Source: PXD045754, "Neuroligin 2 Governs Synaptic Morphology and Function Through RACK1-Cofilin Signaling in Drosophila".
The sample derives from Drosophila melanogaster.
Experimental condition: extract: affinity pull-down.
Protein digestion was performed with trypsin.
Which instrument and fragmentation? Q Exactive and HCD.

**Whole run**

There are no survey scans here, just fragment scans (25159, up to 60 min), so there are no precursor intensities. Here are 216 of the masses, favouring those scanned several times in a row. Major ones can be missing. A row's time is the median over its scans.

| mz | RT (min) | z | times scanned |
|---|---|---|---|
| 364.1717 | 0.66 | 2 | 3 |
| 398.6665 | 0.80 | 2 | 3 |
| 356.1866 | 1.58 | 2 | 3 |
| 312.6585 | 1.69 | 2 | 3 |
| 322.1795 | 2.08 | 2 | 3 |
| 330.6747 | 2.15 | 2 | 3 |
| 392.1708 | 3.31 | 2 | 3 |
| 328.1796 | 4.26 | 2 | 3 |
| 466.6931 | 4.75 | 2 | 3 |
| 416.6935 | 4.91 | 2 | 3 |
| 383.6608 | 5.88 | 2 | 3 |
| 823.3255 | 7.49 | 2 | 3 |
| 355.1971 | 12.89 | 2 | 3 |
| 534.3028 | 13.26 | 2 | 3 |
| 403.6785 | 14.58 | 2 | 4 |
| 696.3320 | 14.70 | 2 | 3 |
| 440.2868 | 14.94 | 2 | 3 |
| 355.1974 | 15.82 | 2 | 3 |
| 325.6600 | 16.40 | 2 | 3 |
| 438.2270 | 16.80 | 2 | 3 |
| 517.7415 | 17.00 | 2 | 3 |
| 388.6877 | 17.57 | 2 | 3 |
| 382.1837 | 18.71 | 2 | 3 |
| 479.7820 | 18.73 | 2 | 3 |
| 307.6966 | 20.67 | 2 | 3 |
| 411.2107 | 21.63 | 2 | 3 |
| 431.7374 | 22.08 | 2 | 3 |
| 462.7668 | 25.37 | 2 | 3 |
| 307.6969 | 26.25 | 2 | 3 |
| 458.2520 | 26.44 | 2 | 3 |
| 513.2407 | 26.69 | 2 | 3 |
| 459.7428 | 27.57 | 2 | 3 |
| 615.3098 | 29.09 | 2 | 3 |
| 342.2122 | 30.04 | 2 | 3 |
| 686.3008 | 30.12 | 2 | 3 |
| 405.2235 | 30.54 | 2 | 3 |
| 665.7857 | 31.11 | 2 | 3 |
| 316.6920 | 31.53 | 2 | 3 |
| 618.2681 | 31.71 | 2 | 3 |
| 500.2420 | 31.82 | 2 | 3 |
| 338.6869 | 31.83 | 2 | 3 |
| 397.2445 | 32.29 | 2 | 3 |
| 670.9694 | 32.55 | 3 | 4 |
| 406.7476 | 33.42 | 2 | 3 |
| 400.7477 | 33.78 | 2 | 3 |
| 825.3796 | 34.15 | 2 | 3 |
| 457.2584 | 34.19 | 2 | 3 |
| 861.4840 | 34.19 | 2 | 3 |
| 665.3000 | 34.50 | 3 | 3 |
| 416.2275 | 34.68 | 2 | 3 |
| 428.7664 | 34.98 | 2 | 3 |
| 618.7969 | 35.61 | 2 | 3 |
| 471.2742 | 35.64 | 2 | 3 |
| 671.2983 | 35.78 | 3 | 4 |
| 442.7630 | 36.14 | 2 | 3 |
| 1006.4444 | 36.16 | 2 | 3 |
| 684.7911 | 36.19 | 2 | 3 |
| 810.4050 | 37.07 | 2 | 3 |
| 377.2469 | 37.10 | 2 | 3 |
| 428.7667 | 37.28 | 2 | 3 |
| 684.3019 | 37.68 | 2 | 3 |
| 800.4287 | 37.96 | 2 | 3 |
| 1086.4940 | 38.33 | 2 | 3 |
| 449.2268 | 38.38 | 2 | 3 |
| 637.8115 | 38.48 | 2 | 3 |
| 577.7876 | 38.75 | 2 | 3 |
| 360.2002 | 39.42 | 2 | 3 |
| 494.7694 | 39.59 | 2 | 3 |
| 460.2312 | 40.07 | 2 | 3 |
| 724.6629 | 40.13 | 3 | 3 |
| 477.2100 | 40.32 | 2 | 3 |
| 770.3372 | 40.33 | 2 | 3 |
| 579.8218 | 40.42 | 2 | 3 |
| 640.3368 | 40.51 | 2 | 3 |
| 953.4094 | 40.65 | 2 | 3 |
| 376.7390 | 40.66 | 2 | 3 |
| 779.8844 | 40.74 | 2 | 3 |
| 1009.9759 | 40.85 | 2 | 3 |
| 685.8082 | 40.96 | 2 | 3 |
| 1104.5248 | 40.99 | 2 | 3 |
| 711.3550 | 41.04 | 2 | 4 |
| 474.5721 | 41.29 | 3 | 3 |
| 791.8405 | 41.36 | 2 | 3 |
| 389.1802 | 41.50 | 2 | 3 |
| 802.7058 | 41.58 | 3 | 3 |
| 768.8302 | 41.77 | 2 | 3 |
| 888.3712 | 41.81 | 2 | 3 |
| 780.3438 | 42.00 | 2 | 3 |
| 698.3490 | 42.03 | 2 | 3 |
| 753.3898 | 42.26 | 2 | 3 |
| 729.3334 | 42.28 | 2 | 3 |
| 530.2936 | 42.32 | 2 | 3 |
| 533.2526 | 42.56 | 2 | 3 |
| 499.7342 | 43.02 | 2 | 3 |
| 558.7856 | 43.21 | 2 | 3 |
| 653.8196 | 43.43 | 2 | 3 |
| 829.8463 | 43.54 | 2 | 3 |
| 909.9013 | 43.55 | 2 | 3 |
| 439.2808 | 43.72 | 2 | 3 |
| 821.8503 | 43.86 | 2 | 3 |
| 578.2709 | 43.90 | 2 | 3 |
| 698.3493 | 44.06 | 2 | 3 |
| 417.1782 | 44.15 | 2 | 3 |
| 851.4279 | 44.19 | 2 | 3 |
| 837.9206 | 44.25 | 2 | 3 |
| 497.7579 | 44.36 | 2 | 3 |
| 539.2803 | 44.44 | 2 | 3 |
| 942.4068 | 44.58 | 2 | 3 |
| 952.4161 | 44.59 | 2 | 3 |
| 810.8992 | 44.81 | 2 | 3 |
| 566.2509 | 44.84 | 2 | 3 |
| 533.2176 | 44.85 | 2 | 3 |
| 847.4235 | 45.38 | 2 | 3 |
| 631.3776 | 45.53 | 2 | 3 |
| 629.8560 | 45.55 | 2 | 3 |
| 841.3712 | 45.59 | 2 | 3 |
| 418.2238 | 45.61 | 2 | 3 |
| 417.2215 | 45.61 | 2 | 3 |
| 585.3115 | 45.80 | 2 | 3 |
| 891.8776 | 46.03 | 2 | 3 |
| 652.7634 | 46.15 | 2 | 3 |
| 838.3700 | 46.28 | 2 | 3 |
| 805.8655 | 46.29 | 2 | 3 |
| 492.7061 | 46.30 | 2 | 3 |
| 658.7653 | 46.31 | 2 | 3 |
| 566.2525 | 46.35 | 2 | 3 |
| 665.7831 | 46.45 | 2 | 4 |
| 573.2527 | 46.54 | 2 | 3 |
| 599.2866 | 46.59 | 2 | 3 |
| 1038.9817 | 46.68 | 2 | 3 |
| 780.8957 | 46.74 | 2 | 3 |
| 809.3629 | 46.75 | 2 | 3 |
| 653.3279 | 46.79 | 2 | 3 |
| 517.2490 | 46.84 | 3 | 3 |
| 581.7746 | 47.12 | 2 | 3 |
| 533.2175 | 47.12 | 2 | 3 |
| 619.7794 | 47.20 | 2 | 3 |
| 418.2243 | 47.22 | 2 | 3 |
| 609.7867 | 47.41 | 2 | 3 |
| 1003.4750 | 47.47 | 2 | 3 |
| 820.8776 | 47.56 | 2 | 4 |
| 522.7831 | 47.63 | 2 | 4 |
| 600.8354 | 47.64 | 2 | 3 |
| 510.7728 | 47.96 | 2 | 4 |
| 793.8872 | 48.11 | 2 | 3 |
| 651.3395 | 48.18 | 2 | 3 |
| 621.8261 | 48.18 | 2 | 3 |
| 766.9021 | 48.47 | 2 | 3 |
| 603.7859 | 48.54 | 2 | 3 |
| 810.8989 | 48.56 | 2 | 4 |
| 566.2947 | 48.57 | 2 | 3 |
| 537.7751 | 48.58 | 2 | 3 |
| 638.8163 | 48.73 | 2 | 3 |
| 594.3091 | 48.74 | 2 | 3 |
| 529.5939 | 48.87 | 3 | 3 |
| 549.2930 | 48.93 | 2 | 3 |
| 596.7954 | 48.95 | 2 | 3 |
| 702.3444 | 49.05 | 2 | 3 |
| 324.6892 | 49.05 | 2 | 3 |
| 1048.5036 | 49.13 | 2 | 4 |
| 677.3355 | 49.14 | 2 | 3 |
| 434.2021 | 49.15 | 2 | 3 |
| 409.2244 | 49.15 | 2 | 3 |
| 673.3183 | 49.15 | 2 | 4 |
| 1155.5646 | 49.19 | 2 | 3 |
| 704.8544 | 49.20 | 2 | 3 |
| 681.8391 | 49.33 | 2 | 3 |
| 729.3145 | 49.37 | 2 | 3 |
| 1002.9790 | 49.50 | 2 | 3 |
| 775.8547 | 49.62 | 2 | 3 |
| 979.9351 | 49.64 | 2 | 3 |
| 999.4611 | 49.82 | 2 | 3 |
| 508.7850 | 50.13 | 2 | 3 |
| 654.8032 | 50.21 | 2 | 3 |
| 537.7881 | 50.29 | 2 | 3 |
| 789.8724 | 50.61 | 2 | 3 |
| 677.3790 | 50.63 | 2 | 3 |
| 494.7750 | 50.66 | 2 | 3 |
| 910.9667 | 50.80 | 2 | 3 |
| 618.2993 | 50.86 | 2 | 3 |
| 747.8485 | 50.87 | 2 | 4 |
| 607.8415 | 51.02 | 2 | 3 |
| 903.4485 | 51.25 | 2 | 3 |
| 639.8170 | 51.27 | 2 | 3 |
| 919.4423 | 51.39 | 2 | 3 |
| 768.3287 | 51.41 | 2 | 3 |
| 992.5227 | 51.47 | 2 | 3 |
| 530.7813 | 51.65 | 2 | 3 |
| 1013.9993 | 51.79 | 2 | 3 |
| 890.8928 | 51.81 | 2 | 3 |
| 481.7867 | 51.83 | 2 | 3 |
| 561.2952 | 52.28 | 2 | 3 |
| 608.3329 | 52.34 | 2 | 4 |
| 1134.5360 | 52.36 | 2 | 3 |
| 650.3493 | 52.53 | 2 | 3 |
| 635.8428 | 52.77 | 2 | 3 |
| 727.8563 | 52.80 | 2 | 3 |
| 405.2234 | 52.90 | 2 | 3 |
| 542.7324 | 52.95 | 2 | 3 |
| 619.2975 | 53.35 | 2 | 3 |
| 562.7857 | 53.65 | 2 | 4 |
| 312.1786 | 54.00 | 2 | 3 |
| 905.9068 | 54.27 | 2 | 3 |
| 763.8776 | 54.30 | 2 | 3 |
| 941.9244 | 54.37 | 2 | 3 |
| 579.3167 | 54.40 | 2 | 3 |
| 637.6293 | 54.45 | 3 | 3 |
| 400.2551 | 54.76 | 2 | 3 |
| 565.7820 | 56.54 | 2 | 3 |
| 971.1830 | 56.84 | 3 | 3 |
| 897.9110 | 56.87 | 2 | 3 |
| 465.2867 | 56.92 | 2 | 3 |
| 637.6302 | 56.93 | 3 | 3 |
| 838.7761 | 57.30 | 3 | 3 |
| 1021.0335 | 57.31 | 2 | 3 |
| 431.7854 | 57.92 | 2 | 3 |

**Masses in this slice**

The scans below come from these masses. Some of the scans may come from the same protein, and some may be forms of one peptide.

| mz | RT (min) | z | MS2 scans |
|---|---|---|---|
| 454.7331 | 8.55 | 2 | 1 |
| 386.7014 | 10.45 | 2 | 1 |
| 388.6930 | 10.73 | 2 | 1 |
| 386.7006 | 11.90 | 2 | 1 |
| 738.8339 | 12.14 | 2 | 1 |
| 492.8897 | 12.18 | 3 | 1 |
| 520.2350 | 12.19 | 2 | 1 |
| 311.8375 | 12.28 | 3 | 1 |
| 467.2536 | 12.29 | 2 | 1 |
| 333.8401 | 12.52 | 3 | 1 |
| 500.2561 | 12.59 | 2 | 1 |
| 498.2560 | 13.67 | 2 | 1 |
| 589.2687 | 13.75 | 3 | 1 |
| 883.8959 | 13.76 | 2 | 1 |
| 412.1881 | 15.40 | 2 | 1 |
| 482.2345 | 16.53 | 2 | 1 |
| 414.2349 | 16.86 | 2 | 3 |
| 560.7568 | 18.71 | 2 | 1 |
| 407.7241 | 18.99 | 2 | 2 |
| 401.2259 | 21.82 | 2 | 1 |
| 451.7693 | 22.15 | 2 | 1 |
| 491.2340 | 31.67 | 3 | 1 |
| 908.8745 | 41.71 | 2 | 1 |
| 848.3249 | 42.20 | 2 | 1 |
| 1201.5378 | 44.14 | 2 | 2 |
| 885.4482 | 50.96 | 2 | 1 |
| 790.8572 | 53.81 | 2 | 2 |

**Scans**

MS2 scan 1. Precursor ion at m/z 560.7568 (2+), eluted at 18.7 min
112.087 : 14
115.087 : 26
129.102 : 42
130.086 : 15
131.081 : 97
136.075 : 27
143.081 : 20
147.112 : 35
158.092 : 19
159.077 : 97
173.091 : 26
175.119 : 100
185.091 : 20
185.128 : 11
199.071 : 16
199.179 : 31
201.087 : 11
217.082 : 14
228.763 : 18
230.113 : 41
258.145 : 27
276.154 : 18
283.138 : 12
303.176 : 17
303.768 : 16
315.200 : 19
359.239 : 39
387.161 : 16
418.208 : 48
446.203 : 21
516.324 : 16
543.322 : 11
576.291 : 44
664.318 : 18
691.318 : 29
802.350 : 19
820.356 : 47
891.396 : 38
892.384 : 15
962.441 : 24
Hits:
#1 SAAAEDC[+57.0215]LQR - 99%
Protein: Uncharacterized protein, isoform B (Spg11, Q9W1Y8)
Interpreted peaks: {"Imm-R-NH3": 112.087, "int AA-CO": 115.087, "a2+": 131.081, "int AA": 143.081, "y1-NH3+": 158.092, "b2+": 159.077, "int AE-CO": 173.091, "y1+": 175.119, "int AE": 201.087, "b3+": 230.113, "b4-H2O+": 283.138, "y2+": 303.176, "y7++": 446.203, "y4+": 576.291, "y5+": 691.318, "y6-H2O+": 802.350, "y6+": 820.356, "y7+": 891.396, "y8+": 962.441}

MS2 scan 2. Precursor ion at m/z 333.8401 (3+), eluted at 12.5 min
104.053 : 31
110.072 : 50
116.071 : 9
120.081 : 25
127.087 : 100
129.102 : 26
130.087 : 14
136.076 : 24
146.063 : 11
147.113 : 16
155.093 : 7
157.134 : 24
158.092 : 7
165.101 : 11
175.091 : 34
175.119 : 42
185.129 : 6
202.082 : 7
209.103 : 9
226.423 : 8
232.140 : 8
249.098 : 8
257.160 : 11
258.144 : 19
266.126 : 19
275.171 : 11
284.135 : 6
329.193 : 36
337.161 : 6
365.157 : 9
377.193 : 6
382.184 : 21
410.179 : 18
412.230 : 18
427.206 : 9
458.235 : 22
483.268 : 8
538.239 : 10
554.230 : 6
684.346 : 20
Hits:
#1 LAMSNAHQK - 99%
Protein: Heat shock protein 83 (Gp93, Q9VAY2)
Interpreted peaks: {"Imm-M": 104.053, "Imm-H": 110.072, "y1-H2O+": 129.102, "y1-NH3+": 130.087, "y1+": 147.113, "a2+": 157.134, "b2+": 185.129, "y2-H2O+": 257.160, "y2-NH3+": 258.144, "y2+": 275.171, "int AHQ": 337.161, "int SNAH": 410.179, "y3+": 412.230, "b8++": 427.206, "y4+": 483.268, "y6+": 684.346}

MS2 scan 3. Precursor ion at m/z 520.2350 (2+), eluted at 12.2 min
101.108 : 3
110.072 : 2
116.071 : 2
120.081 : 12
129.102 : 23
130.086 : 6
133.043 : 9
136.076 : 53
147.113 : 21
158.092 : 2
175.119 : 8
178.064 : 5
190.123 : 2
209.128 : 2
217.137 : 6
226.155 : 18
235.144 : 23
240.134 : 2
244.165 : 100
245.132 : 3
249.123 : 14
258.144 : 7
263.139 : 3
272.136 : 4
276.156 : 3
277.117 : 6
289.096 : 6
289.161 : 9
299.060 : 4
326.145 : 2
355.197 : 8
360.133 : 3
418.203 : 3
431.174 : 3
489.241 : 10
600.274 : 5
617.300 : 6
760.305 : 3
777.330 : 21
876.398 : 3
Hits:
#1 YVC[+57.0215]QAENR - 99%
Protein: Stretchin-Mlck, isoform R (Strn-Mlck, A1ZA73)
Interpreted peaks: {"Imm-C(cam)": 133.043, "Imm-Y": 136.076, "y1-NH3+": 158.092, "y1+": 175.119, "a2+": 235.144, "b2+": 263.139, "y2-NH3+": 272.136, "y2+": 289.161, "int C[+57.0215]QA": 360.133, "y3+": 418.203, "y4+": 489.241, "y5-NH3+": 600.274, "y5+": 617.300, "y6-NH3+": 760.305, "y6+": 777.330, "y7+": 876.398}

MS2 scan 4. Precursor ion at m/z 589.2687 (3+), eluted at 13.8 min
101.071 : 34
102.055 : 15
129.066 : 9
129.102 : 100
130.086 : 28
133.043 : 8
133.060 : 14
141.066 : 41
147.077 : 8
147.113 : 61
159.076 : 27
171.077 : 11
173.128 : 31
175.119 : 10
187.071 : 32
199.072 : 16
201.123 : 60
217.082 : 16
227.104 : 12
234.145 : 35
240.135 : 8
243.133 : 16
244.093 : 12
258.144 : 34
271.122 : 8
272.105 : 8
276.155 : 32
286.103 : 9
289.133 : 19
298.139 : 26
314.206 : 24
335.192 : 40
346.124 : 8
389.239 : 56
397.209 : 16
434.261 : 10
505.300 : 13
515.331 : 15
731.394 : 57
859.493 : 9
Hits:
#1 ADQSSEEC[+57.0215]KPEAVTSK - 99%
Protein: glutaminase (Gls, Q1RL13)
Interpreted peaks: {"Imm-Q": 101.071, "Imm-E": 102.055, "y1-H2O+": 129.102, "y1-NH3+": 130.086, "Imm-C(cam)": 133.043, "y1+": 147.113, "a2+": 159.076, "b2+": 187.071, "y2+": 234.145, "int PEA": 298.139, "y3+": 335.192, "int SEE": 346.124, "int PEAV": 397.209, "y4+": 434.261, "y5+": 505.300, "y7+": 731.394, "y8+": 859.493}

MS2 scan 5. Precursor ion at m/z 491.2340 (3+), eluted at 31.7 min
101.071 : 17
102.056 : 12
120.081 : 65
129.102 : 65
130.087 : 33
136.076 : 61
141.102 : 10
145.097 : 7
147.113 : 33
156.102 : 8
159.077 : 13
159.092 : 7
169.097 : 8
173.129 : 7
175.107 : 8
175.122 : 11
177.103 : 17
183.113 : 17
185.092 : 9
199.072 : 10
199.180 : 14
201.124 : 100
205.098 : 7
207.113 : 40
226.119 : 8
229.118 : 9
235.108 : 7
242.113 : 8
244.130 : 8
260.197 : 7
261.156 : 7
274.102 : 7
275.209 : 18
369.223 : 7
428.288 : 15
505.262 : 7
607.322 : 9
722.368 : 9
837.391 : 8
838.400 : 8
Hits:
#1 DLTTGFDSSTGDKK - 90%
Protein: AT28824p (Pgm2a, Q86NU8)
Interpreted peaks: {"Imm-F": 120.081, "y1-H2O+": 129.102, "y1-NH3+": 130.087, "y1+": 147.113, "a2+": 201.124, "b2+": 229.118, "int TGD": 274.102, "y2+": 275.209, "y7+": 722.368, "y8+": 837.391, "y8+ iso1": 838.400}

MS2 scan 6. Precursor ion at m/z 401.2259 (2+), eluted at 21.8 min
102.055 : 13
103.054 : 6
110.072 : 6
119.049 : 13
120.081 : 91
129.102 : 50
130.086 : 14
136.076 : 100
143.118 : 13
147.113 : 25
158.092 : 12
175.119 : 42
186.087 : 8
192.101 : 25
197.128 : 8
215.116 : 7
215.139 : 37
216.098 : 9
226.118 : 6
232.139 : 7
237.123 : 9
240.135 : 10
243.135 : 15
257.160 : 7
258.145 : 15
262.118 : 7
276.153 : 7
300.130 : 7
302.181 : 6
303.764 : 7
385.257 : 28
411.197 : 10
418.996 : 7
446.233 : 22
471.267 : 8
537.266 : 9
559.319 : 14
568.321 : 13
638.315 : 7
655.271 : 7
Hits:
#1 LEIGGGQK - 90%
Protein: Stretchin-Mlck, isoform R (Strn-Mlck, A1ZA73)
Interpreted peaks: {"Imm-E": 102.055, "y1-H2O+": 129.102, "y1-NH3+": 130.086, "y1+": 147.113, "a2+": 215.139, "b2+": 243.135, "y2-H2O+": 257.160, "y2-NH3+": 258.145, "int GGGQ": 300.130, "y5+": 446.233, "y6+": 559.319, "b7-NH3+": 638.315}

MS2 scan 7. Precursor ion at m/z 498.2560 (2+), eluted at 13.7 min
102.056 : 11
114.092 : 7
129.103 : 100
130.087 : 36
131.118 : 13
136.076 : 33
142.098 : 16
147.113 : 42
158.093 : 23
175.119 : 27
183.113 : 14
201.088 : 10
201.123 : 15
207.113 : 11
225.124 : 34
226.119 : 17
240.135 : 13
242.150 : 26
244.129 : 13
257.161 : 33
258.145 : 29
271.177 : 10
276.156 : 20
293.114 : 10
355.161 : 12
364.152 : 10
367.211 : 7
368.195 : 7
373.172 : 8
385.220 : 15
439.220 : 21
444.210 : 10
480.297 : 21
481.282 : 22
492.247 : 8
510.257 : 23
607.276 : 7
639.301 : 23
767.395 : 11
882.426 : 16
Hits:
#1 IDKEAYEK - 99%
Protein: Heat shock protein 83 (Gp93, Q9VAY2)
Interpreted peaks: {"Imm-E": 102.056, "y1-H2O+": 129.103, "y1-NH3+": 130.087, "Imm-Y": 136.076, "y1+": 147.113, "a2+": 201.123, "y2-H2O+": 258.145, "y2+": 276.156, "int DKE-H2O": 355.161, "int EAY": 364.152, "int DKE": 373.172, "y3+": 439.220, "int DKEA": 444.210, "y4-H2O+": 492.247, "y4+": 510.257, "y5+": 639.301, "y6+": 767.395, "y7+": 882.426}

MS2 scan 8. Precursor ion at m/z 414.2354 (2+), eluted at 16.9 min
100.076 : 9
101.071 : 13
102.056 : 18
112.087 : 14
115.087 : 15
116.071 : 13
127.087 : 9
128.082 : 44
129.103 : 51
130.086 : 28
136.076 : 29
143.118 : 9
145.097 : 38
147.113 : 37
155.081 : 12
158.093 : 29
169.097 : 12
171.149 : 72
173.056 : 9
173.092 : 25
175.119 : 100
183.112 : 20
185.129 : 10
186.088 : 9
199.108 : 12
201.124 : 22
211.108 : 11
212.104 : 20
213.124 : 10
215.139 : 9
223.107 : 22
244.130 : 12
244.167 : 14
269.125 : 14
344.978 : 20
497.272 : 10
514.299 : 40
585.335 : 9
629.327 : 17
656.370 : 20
Hits:
#1 VVDGPNVK - 90%
Protein: Stretchin-Mlck, isoform R (Strn-Mlck, A1ZA73)
Interpreted peaks: {"y1-H2O+": 129.103, "y1-NH3+": 130.086, "y1+": 147.113, "a2+": 171.149, "int GPN": 269.125, "y5-NH3+": 497.272, "y5+": 514.299, "y6+": 629.327}

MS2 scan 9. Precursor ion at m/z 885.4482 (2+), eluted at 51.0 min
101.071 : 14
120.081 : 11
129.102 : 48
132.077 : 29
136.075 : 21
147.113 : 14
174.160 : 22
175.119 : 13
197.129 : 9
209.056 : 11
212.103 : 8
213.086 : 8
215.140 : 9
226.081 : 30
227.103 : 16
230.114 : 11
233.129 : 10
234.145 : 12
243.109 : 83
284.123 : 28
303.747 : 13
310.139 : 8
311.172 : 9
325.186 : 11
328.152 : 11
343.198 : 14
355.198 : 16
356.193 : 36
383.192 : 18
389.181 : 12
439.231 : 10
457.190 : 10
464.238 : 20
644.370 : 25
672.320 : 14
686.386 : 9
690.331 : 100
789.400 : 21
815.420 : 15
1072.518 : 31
Hits:
#1 NQLTQLPADVPETESK - 99%
Protein: Translation initiation factor eIF2B subunit delta (eIF2Bdelta, Q9W1Q8)
Interpreted peaks: {"Imm-Q": 101.071, "y1-H2O+": 129.102, "y1+": 147.113, "int VP": 197.129, "int TQ-H2O": 212.103, "int LT": 215.140, "b2-NH3+": 226.081, "int PE": 227.103, "int TQ": 230.114, "y2+": 234.145, "b2+": 243.109, "int PAD": 284.123, "int PET-H2O": 310.139, "int QLT-H2O": 325.186, "int PET": 328.152, "int QLT": 343.198, "b3+": 356.193, "int PADV": 383.192, "b4-H2O+": 439.231, "int PETE": 457.190, "y4+": 464.238, "y6-H2O+": 672.320, "y6+": 690.331, "y7+": 789.400, "y10+": 1072.518}

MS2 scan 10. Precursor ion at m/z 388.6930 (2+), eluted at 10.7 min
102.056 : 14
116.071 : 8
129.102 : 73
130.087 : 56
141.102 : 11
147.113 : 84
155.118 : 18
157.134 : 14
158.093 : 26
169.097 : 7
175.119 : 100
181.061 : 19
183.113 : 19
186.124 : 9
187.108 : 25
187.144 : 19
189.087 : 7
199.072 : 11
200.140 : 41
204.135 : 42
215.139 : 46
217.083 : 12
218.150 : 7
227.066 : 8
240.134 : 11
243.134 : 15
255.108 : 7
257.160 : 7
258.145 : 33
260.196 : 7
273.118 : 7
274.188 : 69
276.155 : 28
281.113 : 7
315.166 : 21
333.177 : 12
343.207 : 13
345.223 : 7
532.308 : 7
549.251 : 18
Hits:
#1 NLSEEGK - 95%
Protein: Stretchin-Mlck, isoform R (Strn-Mlck, A1ZA73)
Interpreted peaks: {"Imm-E": 102.056, "y1-H2O+": 129.102, "y1-NH3+": 130.087, "y1+": 147.113, "y2-H2O+": 186.124, "y2-NH3+": 187.108, "a2+": 200.140, "y2+": 204.135, "b3+": 315.166, "y3+": 333.177, "y5+": 549.251}

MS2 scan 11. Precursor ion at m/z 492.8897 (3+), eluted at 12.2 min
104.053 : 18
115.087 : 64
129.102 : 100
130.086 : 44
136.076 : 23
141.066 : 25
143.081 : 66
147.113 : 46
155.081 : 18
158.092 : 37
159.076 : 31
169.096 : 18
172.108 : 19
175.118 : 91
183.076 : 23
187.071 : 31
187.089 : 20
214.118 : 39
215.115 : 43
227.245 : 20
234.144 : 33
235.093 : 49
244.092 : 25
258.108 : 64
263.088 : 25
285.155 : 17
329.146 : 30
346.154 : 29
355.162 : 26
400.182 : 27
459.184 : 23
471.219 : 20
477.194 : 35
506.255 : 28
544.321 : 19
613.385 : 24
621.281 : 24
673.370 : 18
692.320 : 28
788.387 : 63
Hits:
#1 AAAADAAGDAADNGTSK - 99%
Protein: Bacchus (Bacc, Q9VQF7)
Interpreted peaks: {"a2+": 115.087, "y1-H2O+": 129.102, "y1-NH3+": 130.086, "b2+": 143.081, "y1+": 147.113, "b3+": 214.118, "y2+": 234.144, "int AGD": 244.092, "int AAD": 258.108, "b4+": 285.155, "int AAAD": 329.146, "b5+": 400.182, "b6+": 471.219, "y5+": 506.255, "y6+": 621.281, "y7+": 692.320}

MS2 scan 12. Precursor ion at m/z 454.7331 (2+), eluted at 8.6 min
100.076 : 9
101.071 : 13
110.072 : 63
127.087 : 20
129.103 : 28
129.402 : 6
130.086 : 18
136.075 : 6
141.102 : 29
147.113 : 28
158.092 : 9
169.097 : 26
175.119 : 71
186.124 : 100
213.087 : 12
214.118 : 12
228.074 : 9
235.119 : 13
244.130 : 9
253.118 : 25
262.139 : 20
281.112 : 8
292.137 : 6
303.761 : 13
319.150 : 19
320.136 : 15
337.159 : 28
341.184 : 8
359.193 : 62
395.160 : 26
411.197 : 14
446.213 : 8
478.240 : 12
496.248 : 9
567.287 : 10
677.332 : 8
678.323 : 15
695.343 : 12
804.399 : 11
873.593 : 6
Hits:
#1 NVQAHPDK - 99%
Protein: long-chain-fatty-acid--CoA ligase (Fatp1, E1JHE4)
Interpreted peaks: {"Imm-Q": 101.071, "Imm-H": 110.072, "y1-H2O+": 129.103, "y1-NH3+": 130.086, "y1+": 147.113, "a2+": 186.124, "int PD": 213.087, "b2+": 214.118, "int HP": 235.119, "y2-H2O+": 244.130, "y2+": 262.139, "int QAH": 337.159, "y3-H2O+": 341.184, "y3+": 359.193, "prec-NH3++": 446.213, "y4-H2O+": 478.240, "y4+": 496.248, "y5+": 567.287, "y6-H2O+": 677.332, "y6-NH3+": 678.323, "y6+": 695.343}

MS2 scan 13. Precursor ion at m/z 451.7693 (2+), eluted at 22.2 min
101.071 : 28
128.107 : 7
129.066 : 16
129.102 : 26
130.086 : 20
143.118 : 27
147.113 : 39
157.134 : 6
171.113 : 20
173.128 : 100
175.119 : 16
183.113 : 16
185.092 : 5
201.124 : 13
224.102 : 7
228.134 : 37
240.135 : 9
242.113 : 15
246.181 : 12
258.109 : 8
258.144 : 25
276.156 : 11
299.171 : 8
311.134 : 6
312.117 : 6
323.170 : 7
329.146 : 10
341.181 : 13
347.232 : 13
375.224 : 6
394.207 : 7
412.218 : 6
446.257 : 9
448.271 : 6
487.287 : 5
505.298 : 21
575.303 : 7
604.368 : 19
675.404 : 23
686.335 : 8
Hits:
#1 GAVAVGTTVK - 99%
Protein: LP12049p (Dmel\CG5506, Q9VVM2)
Interpreted peaks: {"a2+": 101.071, "b2+": 129.066, "y1-H2O+": 129.102, "y1-NH3+": 130.086, "y1+": 147.113, "b3+": 228.134, "int VGT-H2O": 240.135, "y2+": 246.181, "int VGT": 258.144, "b4+": 299.171, "y3+": 347.232, "y5-H2O+": 487.287, "y5+": 505.298, "y6+": 604.368, "y7+": 675.404}

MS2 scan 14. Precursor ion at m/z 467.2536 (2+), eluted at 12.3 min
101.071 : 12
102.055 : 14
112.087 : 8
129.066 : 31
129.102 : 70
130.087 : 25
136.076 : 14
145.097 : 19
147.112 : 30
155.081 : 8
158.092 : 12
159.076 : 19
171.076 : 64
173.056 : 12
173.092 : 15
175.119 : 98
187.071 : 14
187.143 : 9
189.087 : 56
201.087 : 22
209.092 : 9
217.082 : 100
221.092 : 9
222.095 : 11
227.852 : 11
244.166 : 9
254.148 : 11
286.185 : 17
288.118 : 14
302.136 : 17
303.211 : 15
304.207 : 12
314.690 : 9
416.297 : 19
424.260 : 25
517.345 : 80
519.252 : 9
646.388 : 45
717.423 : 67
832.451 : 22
Hits:
#1 TDAETLKR - 99%
Protein: Heat shock protein 83 (Gp93, Q9VAY2)
Interpreted peaks: {"Imm-E": 102.055, "Imm-R-NH3": 112.087, "y1-NH3+": 158.092, "int DA-CO": 159.076, "int AE-CO": 173.092, "y1+": 175.119, "int DA": 187.071, "a2+": 189.087, "int AE": 201.087, "b2+": 217.082, "y2-NH3+": 286.185, "b3+": 288.118, "int AET": 302.136, "y2+": 303.211, "y5-H2O++": 314.690, "y3+": 416.297, "y4+": 517.345, "y5+": 646.388, "y6+": 717.423, "y7+": 832.451}

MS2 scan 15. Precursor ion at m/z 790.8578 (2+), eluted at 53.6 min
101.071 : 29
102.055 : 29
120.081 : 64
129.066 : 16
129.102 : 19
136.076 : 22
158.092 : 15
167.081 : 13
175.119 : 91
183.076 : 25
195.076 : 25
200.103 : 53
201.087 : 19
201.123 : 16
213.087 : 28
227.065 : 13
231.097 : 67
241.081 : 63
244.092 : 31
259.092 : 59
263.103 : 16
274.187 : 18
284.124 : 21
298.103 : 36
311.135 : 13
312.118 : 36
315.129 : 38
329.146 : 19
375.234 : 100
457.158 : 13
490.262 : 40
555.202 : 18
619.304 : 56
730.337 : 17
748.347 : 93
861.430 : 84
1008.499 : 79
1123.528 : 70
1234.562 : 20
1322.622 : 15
Hits:
#1 EEAQDFLEEDTVR - 99%
Protein: Heat shock protein 83 (Gp93, Q9VAY2)
Interpreted peaks: {"Imm-Q": 101.071, "a1+": 102.055, "Imm-F": 120.081, "y1-NH3+": 158.092, "y1+": 175.119, "int EA-H2O": 183.076, "int AQ": 200.103, "int EA": 201.087, "int TV": 201.123, "a2+": 231.097, "b2-H2O+": 241.081, "int QD": 244.092, "b2+": 259.092, "int DF": 263.103, "y2+": 274.187, "int EAQ-H2O": 311.135, "b3-H2O+": 312.118, "int AQD": 315.129, "int EAQ": 329.146, "y3+": 375.234, "y4+": 490.262, "b5-H2O+": 555.202, "y5+": 619.304, "y6-H2O+": 730.337, "y6+": 748.347, "y7+": 861.430, "y8+": 1008.499, "y9+": 1123.528, "y10-NH3+": 1234.562, "y11+": 1322.622}

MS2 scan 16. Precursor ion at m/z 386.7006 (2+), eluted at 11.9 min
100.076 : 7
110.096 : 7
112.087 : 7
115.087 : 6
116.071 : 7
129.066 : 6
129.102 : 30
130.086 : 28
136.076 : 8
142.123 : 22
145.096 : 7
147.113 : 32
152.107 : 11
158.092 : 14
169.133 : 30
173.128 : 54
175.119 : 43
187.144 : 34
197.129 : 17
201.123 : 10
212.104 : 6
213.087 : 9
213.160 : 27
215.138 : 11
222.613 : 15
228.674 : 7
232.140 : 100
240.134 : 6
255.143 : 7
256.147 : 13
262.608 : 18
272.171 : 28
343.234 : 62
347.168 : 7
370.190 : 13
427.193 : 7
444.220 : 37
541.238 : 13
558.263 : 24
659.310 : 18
Hits:
#1 TINDGPR - 60%
#2 something unlisted - 40%
Protein: Salivary gland-derived secreted factor (Sgsf, A0A0B4LH27), if the peptide is right
Interpreted peaks: {"Imm-R-NH3": 112.087, "y1-NH3+": 158.092, "y1+": 175.119, "a2+": 187.144, "b2-H2O+": 197.129, "b2+": 215.138, "y4++": 222.613, "y2-NH3+": 255.143, "y2+": 272.171, "y4-NH3+": 427.193, "y4+": 444.220, "y5-NH3+": 541.238, "y5+": 558.263}

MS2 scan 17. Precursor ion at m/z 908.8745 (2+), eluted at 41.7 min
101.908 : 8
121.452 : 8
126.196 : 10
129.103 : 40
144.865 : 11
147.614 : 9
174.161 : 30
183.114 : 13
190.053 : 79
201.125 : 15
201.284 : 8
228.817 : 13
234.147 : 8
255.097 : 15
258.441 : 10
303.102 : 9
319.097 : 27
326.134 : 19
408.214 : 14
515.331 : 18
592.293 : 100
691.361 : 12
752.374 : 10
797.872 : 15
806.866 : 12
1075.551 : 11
Hits:
#1 [+42.0106]-M[+15.9949]EVDEDGYEVPSSSSK - 90%
Protein: RING-box protein 1A (Roc1a, Q9W5E1)
Interpreted peaks: {"y1-H2O+": 129.103, "b1+": 190.053, "y2+": 234.147, "b2-CH4SO+": 255.097, "b2+": 319.097, "y4+": 408.214, "y6+": 592.293, "y7+": 691.361}

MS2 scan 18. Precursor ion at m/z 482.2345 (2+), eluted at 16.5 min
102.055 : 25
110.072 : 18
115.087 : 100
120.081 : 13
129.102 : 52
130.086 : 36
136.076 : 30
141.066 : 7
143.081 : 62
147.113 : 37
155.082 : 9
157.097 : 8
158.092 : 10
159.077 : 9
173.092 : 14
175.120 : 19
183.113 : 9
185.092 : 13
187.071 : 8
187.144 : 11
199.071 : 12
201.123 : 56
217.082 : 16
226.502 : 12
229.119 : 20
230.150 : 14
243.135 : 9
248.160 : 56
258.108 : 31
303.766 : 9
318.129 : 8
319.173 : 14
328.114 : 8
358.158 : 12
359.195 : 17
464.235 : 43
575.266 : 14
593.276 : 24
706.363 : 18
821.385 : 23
Hits:
#1 AADLESETK - 99%
Protein: Pre-mRNA-processing factor 6 (Prp6, Q9VVU6)
Interpreted peaks: {"Imm-E": 102.055, "a2+": 115.087, "y1-H2O+": 129.102, "y1-NH3+": 130.086, "b2+": 143.081, "y1+": 147.113, "int AD-CO": 159.077, "int AD": 187.071, "int ES-H2O": 199.071, "int DL-CO": 201.123, "int ES": 217.082, "int DL": 229.119, "y2-H2O+": 230.150, "int LE": 243.135, "y2+": 248.160, "b3+": 258.108, "int SET": 318.129, "int DLE": 358.158, "y3-H2O+": 359.195, "y4+": 464.235, "y5-H2O+": 575.266, "y5+": 593.276, "y6+": 706.363, "y7+": 821.385}

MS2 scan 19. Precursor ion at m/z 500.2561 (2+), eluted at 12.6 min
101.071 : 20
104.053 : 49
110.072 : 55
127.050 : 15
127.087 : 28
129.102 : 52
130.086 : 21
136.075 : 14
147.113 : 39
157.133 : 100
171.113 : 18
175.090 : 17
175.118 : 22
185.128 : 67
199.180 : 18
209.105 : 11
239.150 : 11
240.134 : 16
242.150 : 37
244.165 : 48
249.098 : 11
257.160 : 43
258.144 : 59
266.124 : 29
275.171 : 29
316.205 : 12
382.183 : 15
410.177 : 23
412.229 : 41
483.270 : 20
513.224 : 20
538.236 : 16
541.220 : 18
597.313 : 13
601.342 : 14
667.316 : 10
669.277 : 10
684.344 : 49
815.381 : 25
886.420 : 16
Same neutral mass as scan 2, in a different charge state and at about the same time. The peaks in common include that scan's b2+, y1+, y2+, y3+, y4+ and y6+.
Hits:
#1 LAMSNAHQK - 99%
Protein: Heat shock protein 83 (Gp93, Q9VAY2)
Interpreted peaks: {"Imm-Q": 101.071, "Imm-M": 104.053, "Imm-H": 110.072, "y1-H2O+": 129.102, "y1-NH3+": 130.086, "y1+": 147.113, "a2+": 157.133, "b2+": 185.128, "int AH": 209.105, "y2-H2O+": 257.160, "y2-NH3+": 258.144, "int HQ": 266.124, "y2+": 275.171, "int SNAH": 410.177, "y3+": 412.229, "y4+": 483.270, "y5+": 597.313, "y6-NH3+": 667.316, "y6+": 684.344, "y7+": 815.381, "y8+": 886.420}

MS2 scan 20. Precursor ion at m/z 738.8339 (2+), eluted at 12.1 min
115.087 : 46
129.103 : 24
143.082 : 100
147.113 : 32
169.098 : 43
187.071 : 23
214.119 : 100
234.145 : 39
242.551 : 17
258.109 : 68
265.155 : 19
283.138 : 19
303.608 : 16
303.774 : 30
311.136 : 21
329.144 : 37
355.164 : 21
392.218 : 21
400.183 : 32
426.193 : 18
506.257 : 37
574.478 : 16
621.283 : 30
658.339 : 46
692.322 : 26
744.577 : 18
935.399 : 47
The same neutral mass as scan 11, in a different charge state and at about the same time. Recurring here: that scan's b2+, b3+, b5+, y1+, y2+, y5+, y6+ and y7+.
Hits:
#1 AAAADAAGDAADNGTSK - 99%
Protein: Bacchus (Bacc, Q9VQF7)
Interpreted peaks: {"a2+": 115.087, "y1-H2O+": 129.103, "b2+": 143.082, "y1+": 147.113, "int AD": 187.071, "b3+": 214.119, "y2+": 234.145, "int AAD": 258.109, "int AAAD": 329.144, "y4+": 392.218, "b5+": 400.183, "y5+": 506.257, "y6+": 621.283, "y7+": 692.322, "y10+": 935.399}

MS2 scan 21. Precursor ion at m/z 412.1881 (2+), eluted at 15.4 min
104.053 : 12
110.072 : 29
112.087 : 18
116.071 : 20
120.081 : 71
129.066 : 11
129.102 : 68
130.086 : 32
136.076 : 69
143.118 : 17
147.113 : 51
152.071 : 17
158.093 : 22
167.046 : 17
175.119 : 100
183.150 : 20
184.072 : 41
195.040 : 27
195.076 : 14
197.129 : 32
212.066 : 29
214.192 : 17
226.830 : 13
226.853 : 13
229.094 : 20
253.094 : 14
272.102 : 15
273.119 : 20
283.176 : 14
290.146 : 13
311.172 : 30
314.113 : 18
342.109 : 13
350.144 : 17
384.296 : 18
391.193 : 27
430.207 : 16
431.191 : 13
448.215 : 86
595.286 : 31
Hits:
#1 NNFGTDR - 98%
Protein: Stretchin-Mlck, isoform R (Strn-Mlck, A1ZA73)
Interpreted peaks: {"Imm-R-NH3": 112.087, "Imm-F": 120.081, "y1-NH3+": 158.093, "y1+": 175.119, "b2-NH3+": 212.066, "b2+": 229.094, "y2-NH3+": 273.119, "y2+": 290.146, "y3+": 391.193, "y4-H2O+": 430.207, "y4-NH3+": 431.191, "y4+": 448.215, "y5+": 595.286}

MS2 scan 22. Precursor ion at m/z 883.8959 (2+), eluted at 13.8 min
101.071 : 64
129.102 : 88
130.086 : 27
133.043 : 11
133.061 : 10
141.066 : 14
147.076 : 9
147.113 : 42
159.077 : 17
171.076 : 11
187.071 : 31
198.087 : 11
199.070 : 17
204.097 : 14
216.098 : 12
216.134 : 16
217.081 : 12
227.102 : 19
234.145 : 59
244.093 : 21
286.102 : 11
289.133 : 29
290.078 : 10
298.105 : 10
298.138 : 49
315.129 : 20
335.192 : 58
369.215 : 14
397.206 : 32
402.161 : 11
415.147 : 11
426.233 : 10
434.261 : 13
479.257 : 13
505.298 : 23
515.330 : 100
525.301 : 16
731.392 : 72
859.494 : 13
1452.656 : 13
Hits:
#1 ADQSSEEC[+57.0215]KPEAVTSK isolated at M+1 - 99%
Protein: glutaminase (Gls, Q1RL13)
Interpreted peaks: {"Imm-Q": 101.071, "y1-H2O+": 129.102, "y1-NH3+": 130.086, "Imm-C(cam)": 133.043, "y1+": 147.113, "a2+": 159.077, "b2+": 187.071, "y2-H2O+": 216.134, "y2+": 234.145, "b3-NH3+": 298.105, "int PEA": 298.138, "b3+": 315.129, "y3+": 335.192, "int PEAV": 397.206, "b4+": 402.161, "int KPEA": 426.233, "y4+": 434.261, "y5+": 505.298, "y7+": 731.392, "y8+": 859.494}

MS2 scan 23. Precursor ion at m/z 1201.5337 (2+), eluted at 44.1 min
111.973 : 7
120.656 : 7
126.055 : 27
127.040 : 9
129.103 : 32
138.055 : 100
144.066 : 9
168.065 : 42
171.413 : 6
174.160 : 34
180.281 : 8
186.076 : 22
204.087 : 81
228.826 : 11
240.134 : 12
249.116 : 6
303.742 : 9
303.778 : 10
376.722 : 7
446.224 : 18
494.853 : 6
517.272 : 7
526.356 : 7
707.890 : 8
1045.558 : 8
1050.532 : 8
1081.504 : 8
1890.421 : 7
Hits: unassigned

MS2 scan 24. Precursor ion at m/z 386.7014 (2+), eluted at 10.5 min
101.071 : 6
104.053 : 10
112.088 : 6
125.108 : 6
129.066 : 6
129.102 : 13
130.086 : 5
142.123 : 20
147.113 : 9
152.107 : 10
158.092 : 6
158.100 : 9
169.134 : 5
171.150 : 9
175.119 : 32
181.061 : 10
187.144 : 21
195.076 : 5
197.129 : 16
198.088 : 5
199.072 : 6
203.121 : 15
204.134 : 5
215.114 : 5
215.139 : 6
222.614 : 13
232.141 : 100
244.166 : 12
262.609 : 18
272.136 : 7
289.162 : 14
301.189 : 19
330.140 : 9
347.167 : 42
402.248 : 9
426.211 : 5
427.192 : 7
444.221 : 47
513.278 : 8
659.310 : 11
Hits:
#1 DVIPDGR isolated at M+1 - 40%
#2 TINDGPR - 15%
#3 something unlisted - 45%
Protein: Tripeptidyl-peptidase 2 (TppII, Q9V6K1), if the peptide is right
Interpreted peaks under the best match: {"Imm-R-NH3": 112.088, "y1-NH3+": 158.092, "y1+": 175.119, "y2-NH3+": 215.114, "y4++": 222.614, "y2+": 232.141, "y3-NH3+": 330.140, "y3+": 347.167, "y4-H2O+": 426.211, "y4-NH3+": 427.192, "y4+": 444.221}

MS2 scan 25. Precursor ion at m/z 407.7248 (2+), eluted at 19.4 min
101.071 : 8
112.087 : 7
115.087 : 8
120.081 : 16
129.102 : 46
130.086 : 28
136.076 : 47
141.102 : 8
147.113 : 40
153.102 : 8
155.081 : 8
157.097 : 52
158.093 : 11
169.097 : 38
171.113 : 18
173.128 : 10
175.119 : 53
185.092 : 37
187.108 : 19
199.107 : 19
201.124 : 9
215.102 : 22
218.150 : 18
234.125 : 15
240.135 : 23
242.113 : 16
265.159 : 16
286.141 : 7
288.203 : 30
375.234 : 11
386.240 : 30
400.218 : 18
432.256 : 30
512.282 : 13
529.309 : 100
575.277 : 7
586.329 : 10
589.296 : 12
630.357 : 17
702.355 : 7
Hits:
#1 SPTPGSLR - 99%
Protein: Stretchin-Mlck, isoform R (Strn-Mlck, A1ZA73)
Interpreted peaks: {"Imm-R-NH3": 112.087, "int PG": 155.081, "a2+": 157.097, "y1-NH3+": 158.093, "int PT-CO": 171.113, "int SL-CO": 173.128, "y1+": 175.119, "b2+": 185.092, "int PT": 199.107, "int SL": 201.124, "int PGS": 242.113, "y5++": 265.159, "b3+": 286.141, "y2+": 288.203, "y3+": 375.234, "y4+": 432.256, "y5-NH3+": 512.282, "y5+": 529.309, "y6+": 630.357}

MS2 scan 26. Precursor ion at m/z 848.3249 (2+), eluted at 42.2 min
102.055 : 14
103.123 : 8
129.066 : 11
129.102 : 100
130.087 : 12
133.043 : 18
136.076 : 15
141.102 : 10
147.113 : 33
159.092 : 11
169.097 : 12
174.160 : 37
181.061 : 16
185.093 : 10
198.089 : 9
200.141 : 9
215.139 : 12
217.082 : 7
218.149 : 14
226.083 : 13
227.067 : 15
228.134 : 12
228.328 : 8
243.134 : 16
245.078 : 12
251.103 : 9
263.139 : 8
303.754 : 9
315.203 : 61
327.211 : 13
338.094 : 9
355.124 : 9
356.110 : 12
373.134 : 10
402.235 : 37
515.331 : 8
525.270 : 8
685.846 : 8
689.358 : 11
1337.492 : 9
Hits:
#1 QDEC[+57.0215]DDEDTWSPAK - 90%
Protein: Importin subunit beta (Fs(2)Ket, O18388)
Interpreted peaks: {"Imm-E": 102.055, "y1-H2O+": 129.102, "y1-NH3+": 130.087, "Imm-C(cam)": 133.043, "y1+": 147.113, "Imm-W": 159.092, "y2-H2O+": 200.141, "y2+": 218.149, "b2-H2O+": 226.083, "b2-NH3+": 227.067, "y3+": 315.203, "b3-H2O+": 355.124, "b3-NH3+": 356.110, "b3+": 373.134, "y4+": 402.235, "y6+": 689.358}

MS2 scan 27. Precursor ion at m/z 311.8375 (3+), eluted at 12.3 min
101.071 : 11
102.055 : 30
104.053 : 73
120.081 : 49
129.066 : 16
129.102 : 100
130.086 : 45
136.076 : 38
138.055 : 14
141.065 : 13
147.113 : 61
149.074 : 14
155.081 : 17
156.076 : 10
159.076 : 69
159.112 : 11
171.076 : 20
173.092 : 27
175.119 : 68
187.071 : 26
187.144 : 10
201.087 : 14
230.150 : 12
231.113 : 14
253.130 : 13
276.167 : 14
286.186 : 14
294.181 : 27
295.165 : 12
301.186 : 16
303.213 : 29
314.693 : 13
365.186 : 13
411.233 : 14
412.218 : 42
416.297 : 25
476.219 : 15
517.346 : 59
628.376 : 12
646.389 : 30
The same neutral mass as scan 14, in a different charge state and at about the same time. The peaks in common include that scan's y1+, y2+, y3+, y4+ and y5+.
Hits:
#1 TDAETLKR - 99%
Protein: Heat shock protein 83 (Gp93, Q9VAY2)
Interpreted peaks: {"Imm-E": 102.055, "y1+": 175.119, "y2-NH3+": 286.186, "y2+": 303.213, "y5-H2O++": 314.693, "y3+": 416.297, "y4+": 517.346, "y5-H2O+": 628.376, "y5+": 646.389}

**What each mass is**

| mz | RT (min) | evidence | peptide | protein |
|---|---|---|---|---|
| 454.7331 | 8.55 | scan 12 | NVQAHPDK | Fatp1 |
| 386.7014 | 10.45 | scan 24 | DVIPDGR isolated at M+1 (only a guess) | TppII, if the peptide is right |
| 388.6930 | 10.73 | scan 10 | NLSEEGK | Strn-Mlck |
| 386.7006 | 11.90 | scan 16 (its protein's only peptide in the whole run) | TINDGPR (uncertain) | Sgsf, if the peptide is right (rests on one peptide) |
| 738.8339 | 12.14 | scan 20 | AAAADAAGDAADNGTSK | Bacc |
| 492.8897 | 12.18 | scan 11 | AAAADAAGDAADNGTSK | Bacc |
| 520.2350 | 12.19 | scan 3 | YVC[+57.0215]QAENR | Strn-Mlck |
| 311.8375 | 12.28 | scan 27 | TDAETLKR | Gp93 |
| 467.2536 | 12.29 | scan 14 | TDAETLKR | Gp93 |
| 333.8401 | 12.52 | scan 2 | LAMSNAHQK | Gp93 |
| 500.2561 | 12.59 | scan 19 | LAMSNAHQK | Gp93 |
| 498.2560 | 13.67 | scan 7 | IDKEAYEK | Gp93 |
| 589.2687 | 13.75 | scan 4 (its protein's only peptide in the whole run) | ADQSSEEC[+57.0215]KPEAVTSK | Gls (rests on one peptide) |
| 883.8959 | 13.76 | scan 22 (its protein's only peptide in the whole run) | ADQSSEEC[+57.0215]KPEAVTSK isolated at M+1 | Gls (rests on one peptide) |
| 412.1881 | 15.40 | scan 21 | NNFGTDR | Strn-Mlck |
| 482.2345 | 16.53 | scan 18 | AADLESETK | Prp6 |
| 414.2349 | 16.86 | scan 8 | VVDGPNVK | Strn-Mlck |
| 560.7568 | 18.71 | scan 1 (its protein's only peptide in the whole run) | SAAAEDC[+57.0215]LQR | Spg11 (rests on one peptide) |
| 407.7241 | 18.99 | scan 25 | SPTPGSLR | Strn-Mlck |
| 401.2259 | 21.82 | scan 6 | LEIGGGQK | Strn-Mlck |
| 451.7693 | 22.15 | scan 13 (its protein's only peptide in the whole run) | GAVAVGTTVK | LP12049p (Q9VVM2) (rests on one peptide) |
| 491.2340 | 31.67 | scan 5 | DLTTGFDSSTGDKK | Pgm2a |
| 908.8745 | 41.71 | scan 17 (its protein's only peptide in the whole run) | [+42.0106]-M[+15.9949]EVDEDGYEVPSSSSK | Roc1a (rests on one peptide) |
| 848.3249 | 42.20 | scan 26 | QDEC[+57.0215]DDEDTWSPAK | Fs(2)Ket |
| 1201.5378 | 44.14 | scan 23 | unknown | - |
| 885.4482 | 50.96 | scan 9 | NQLTQLPADVPETESK | eIF2Bdelta |
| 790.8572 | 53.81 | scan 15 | EEAQDFLEEDTVR | Gp93 |

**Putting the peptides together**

- Scans 2, 7, 14, 15, 19 and 27: 4 peptides of Heat shock protein 83 (Gp93, Q9VAY2). These scans cover residues 43-50, 253-265, 474-481 and 658-666 of its 787 residues.
- Scans 3, 6, 8, 10, 21 and 25: 6 peptides of Stretchin-Mlck, isoform R (Strn-Mlck, A1ZA73). These scans cover residues 38-45, 250-257, 762-768, 1416-1423, 1760-1767 and 1897-1903 of its 1918 residues.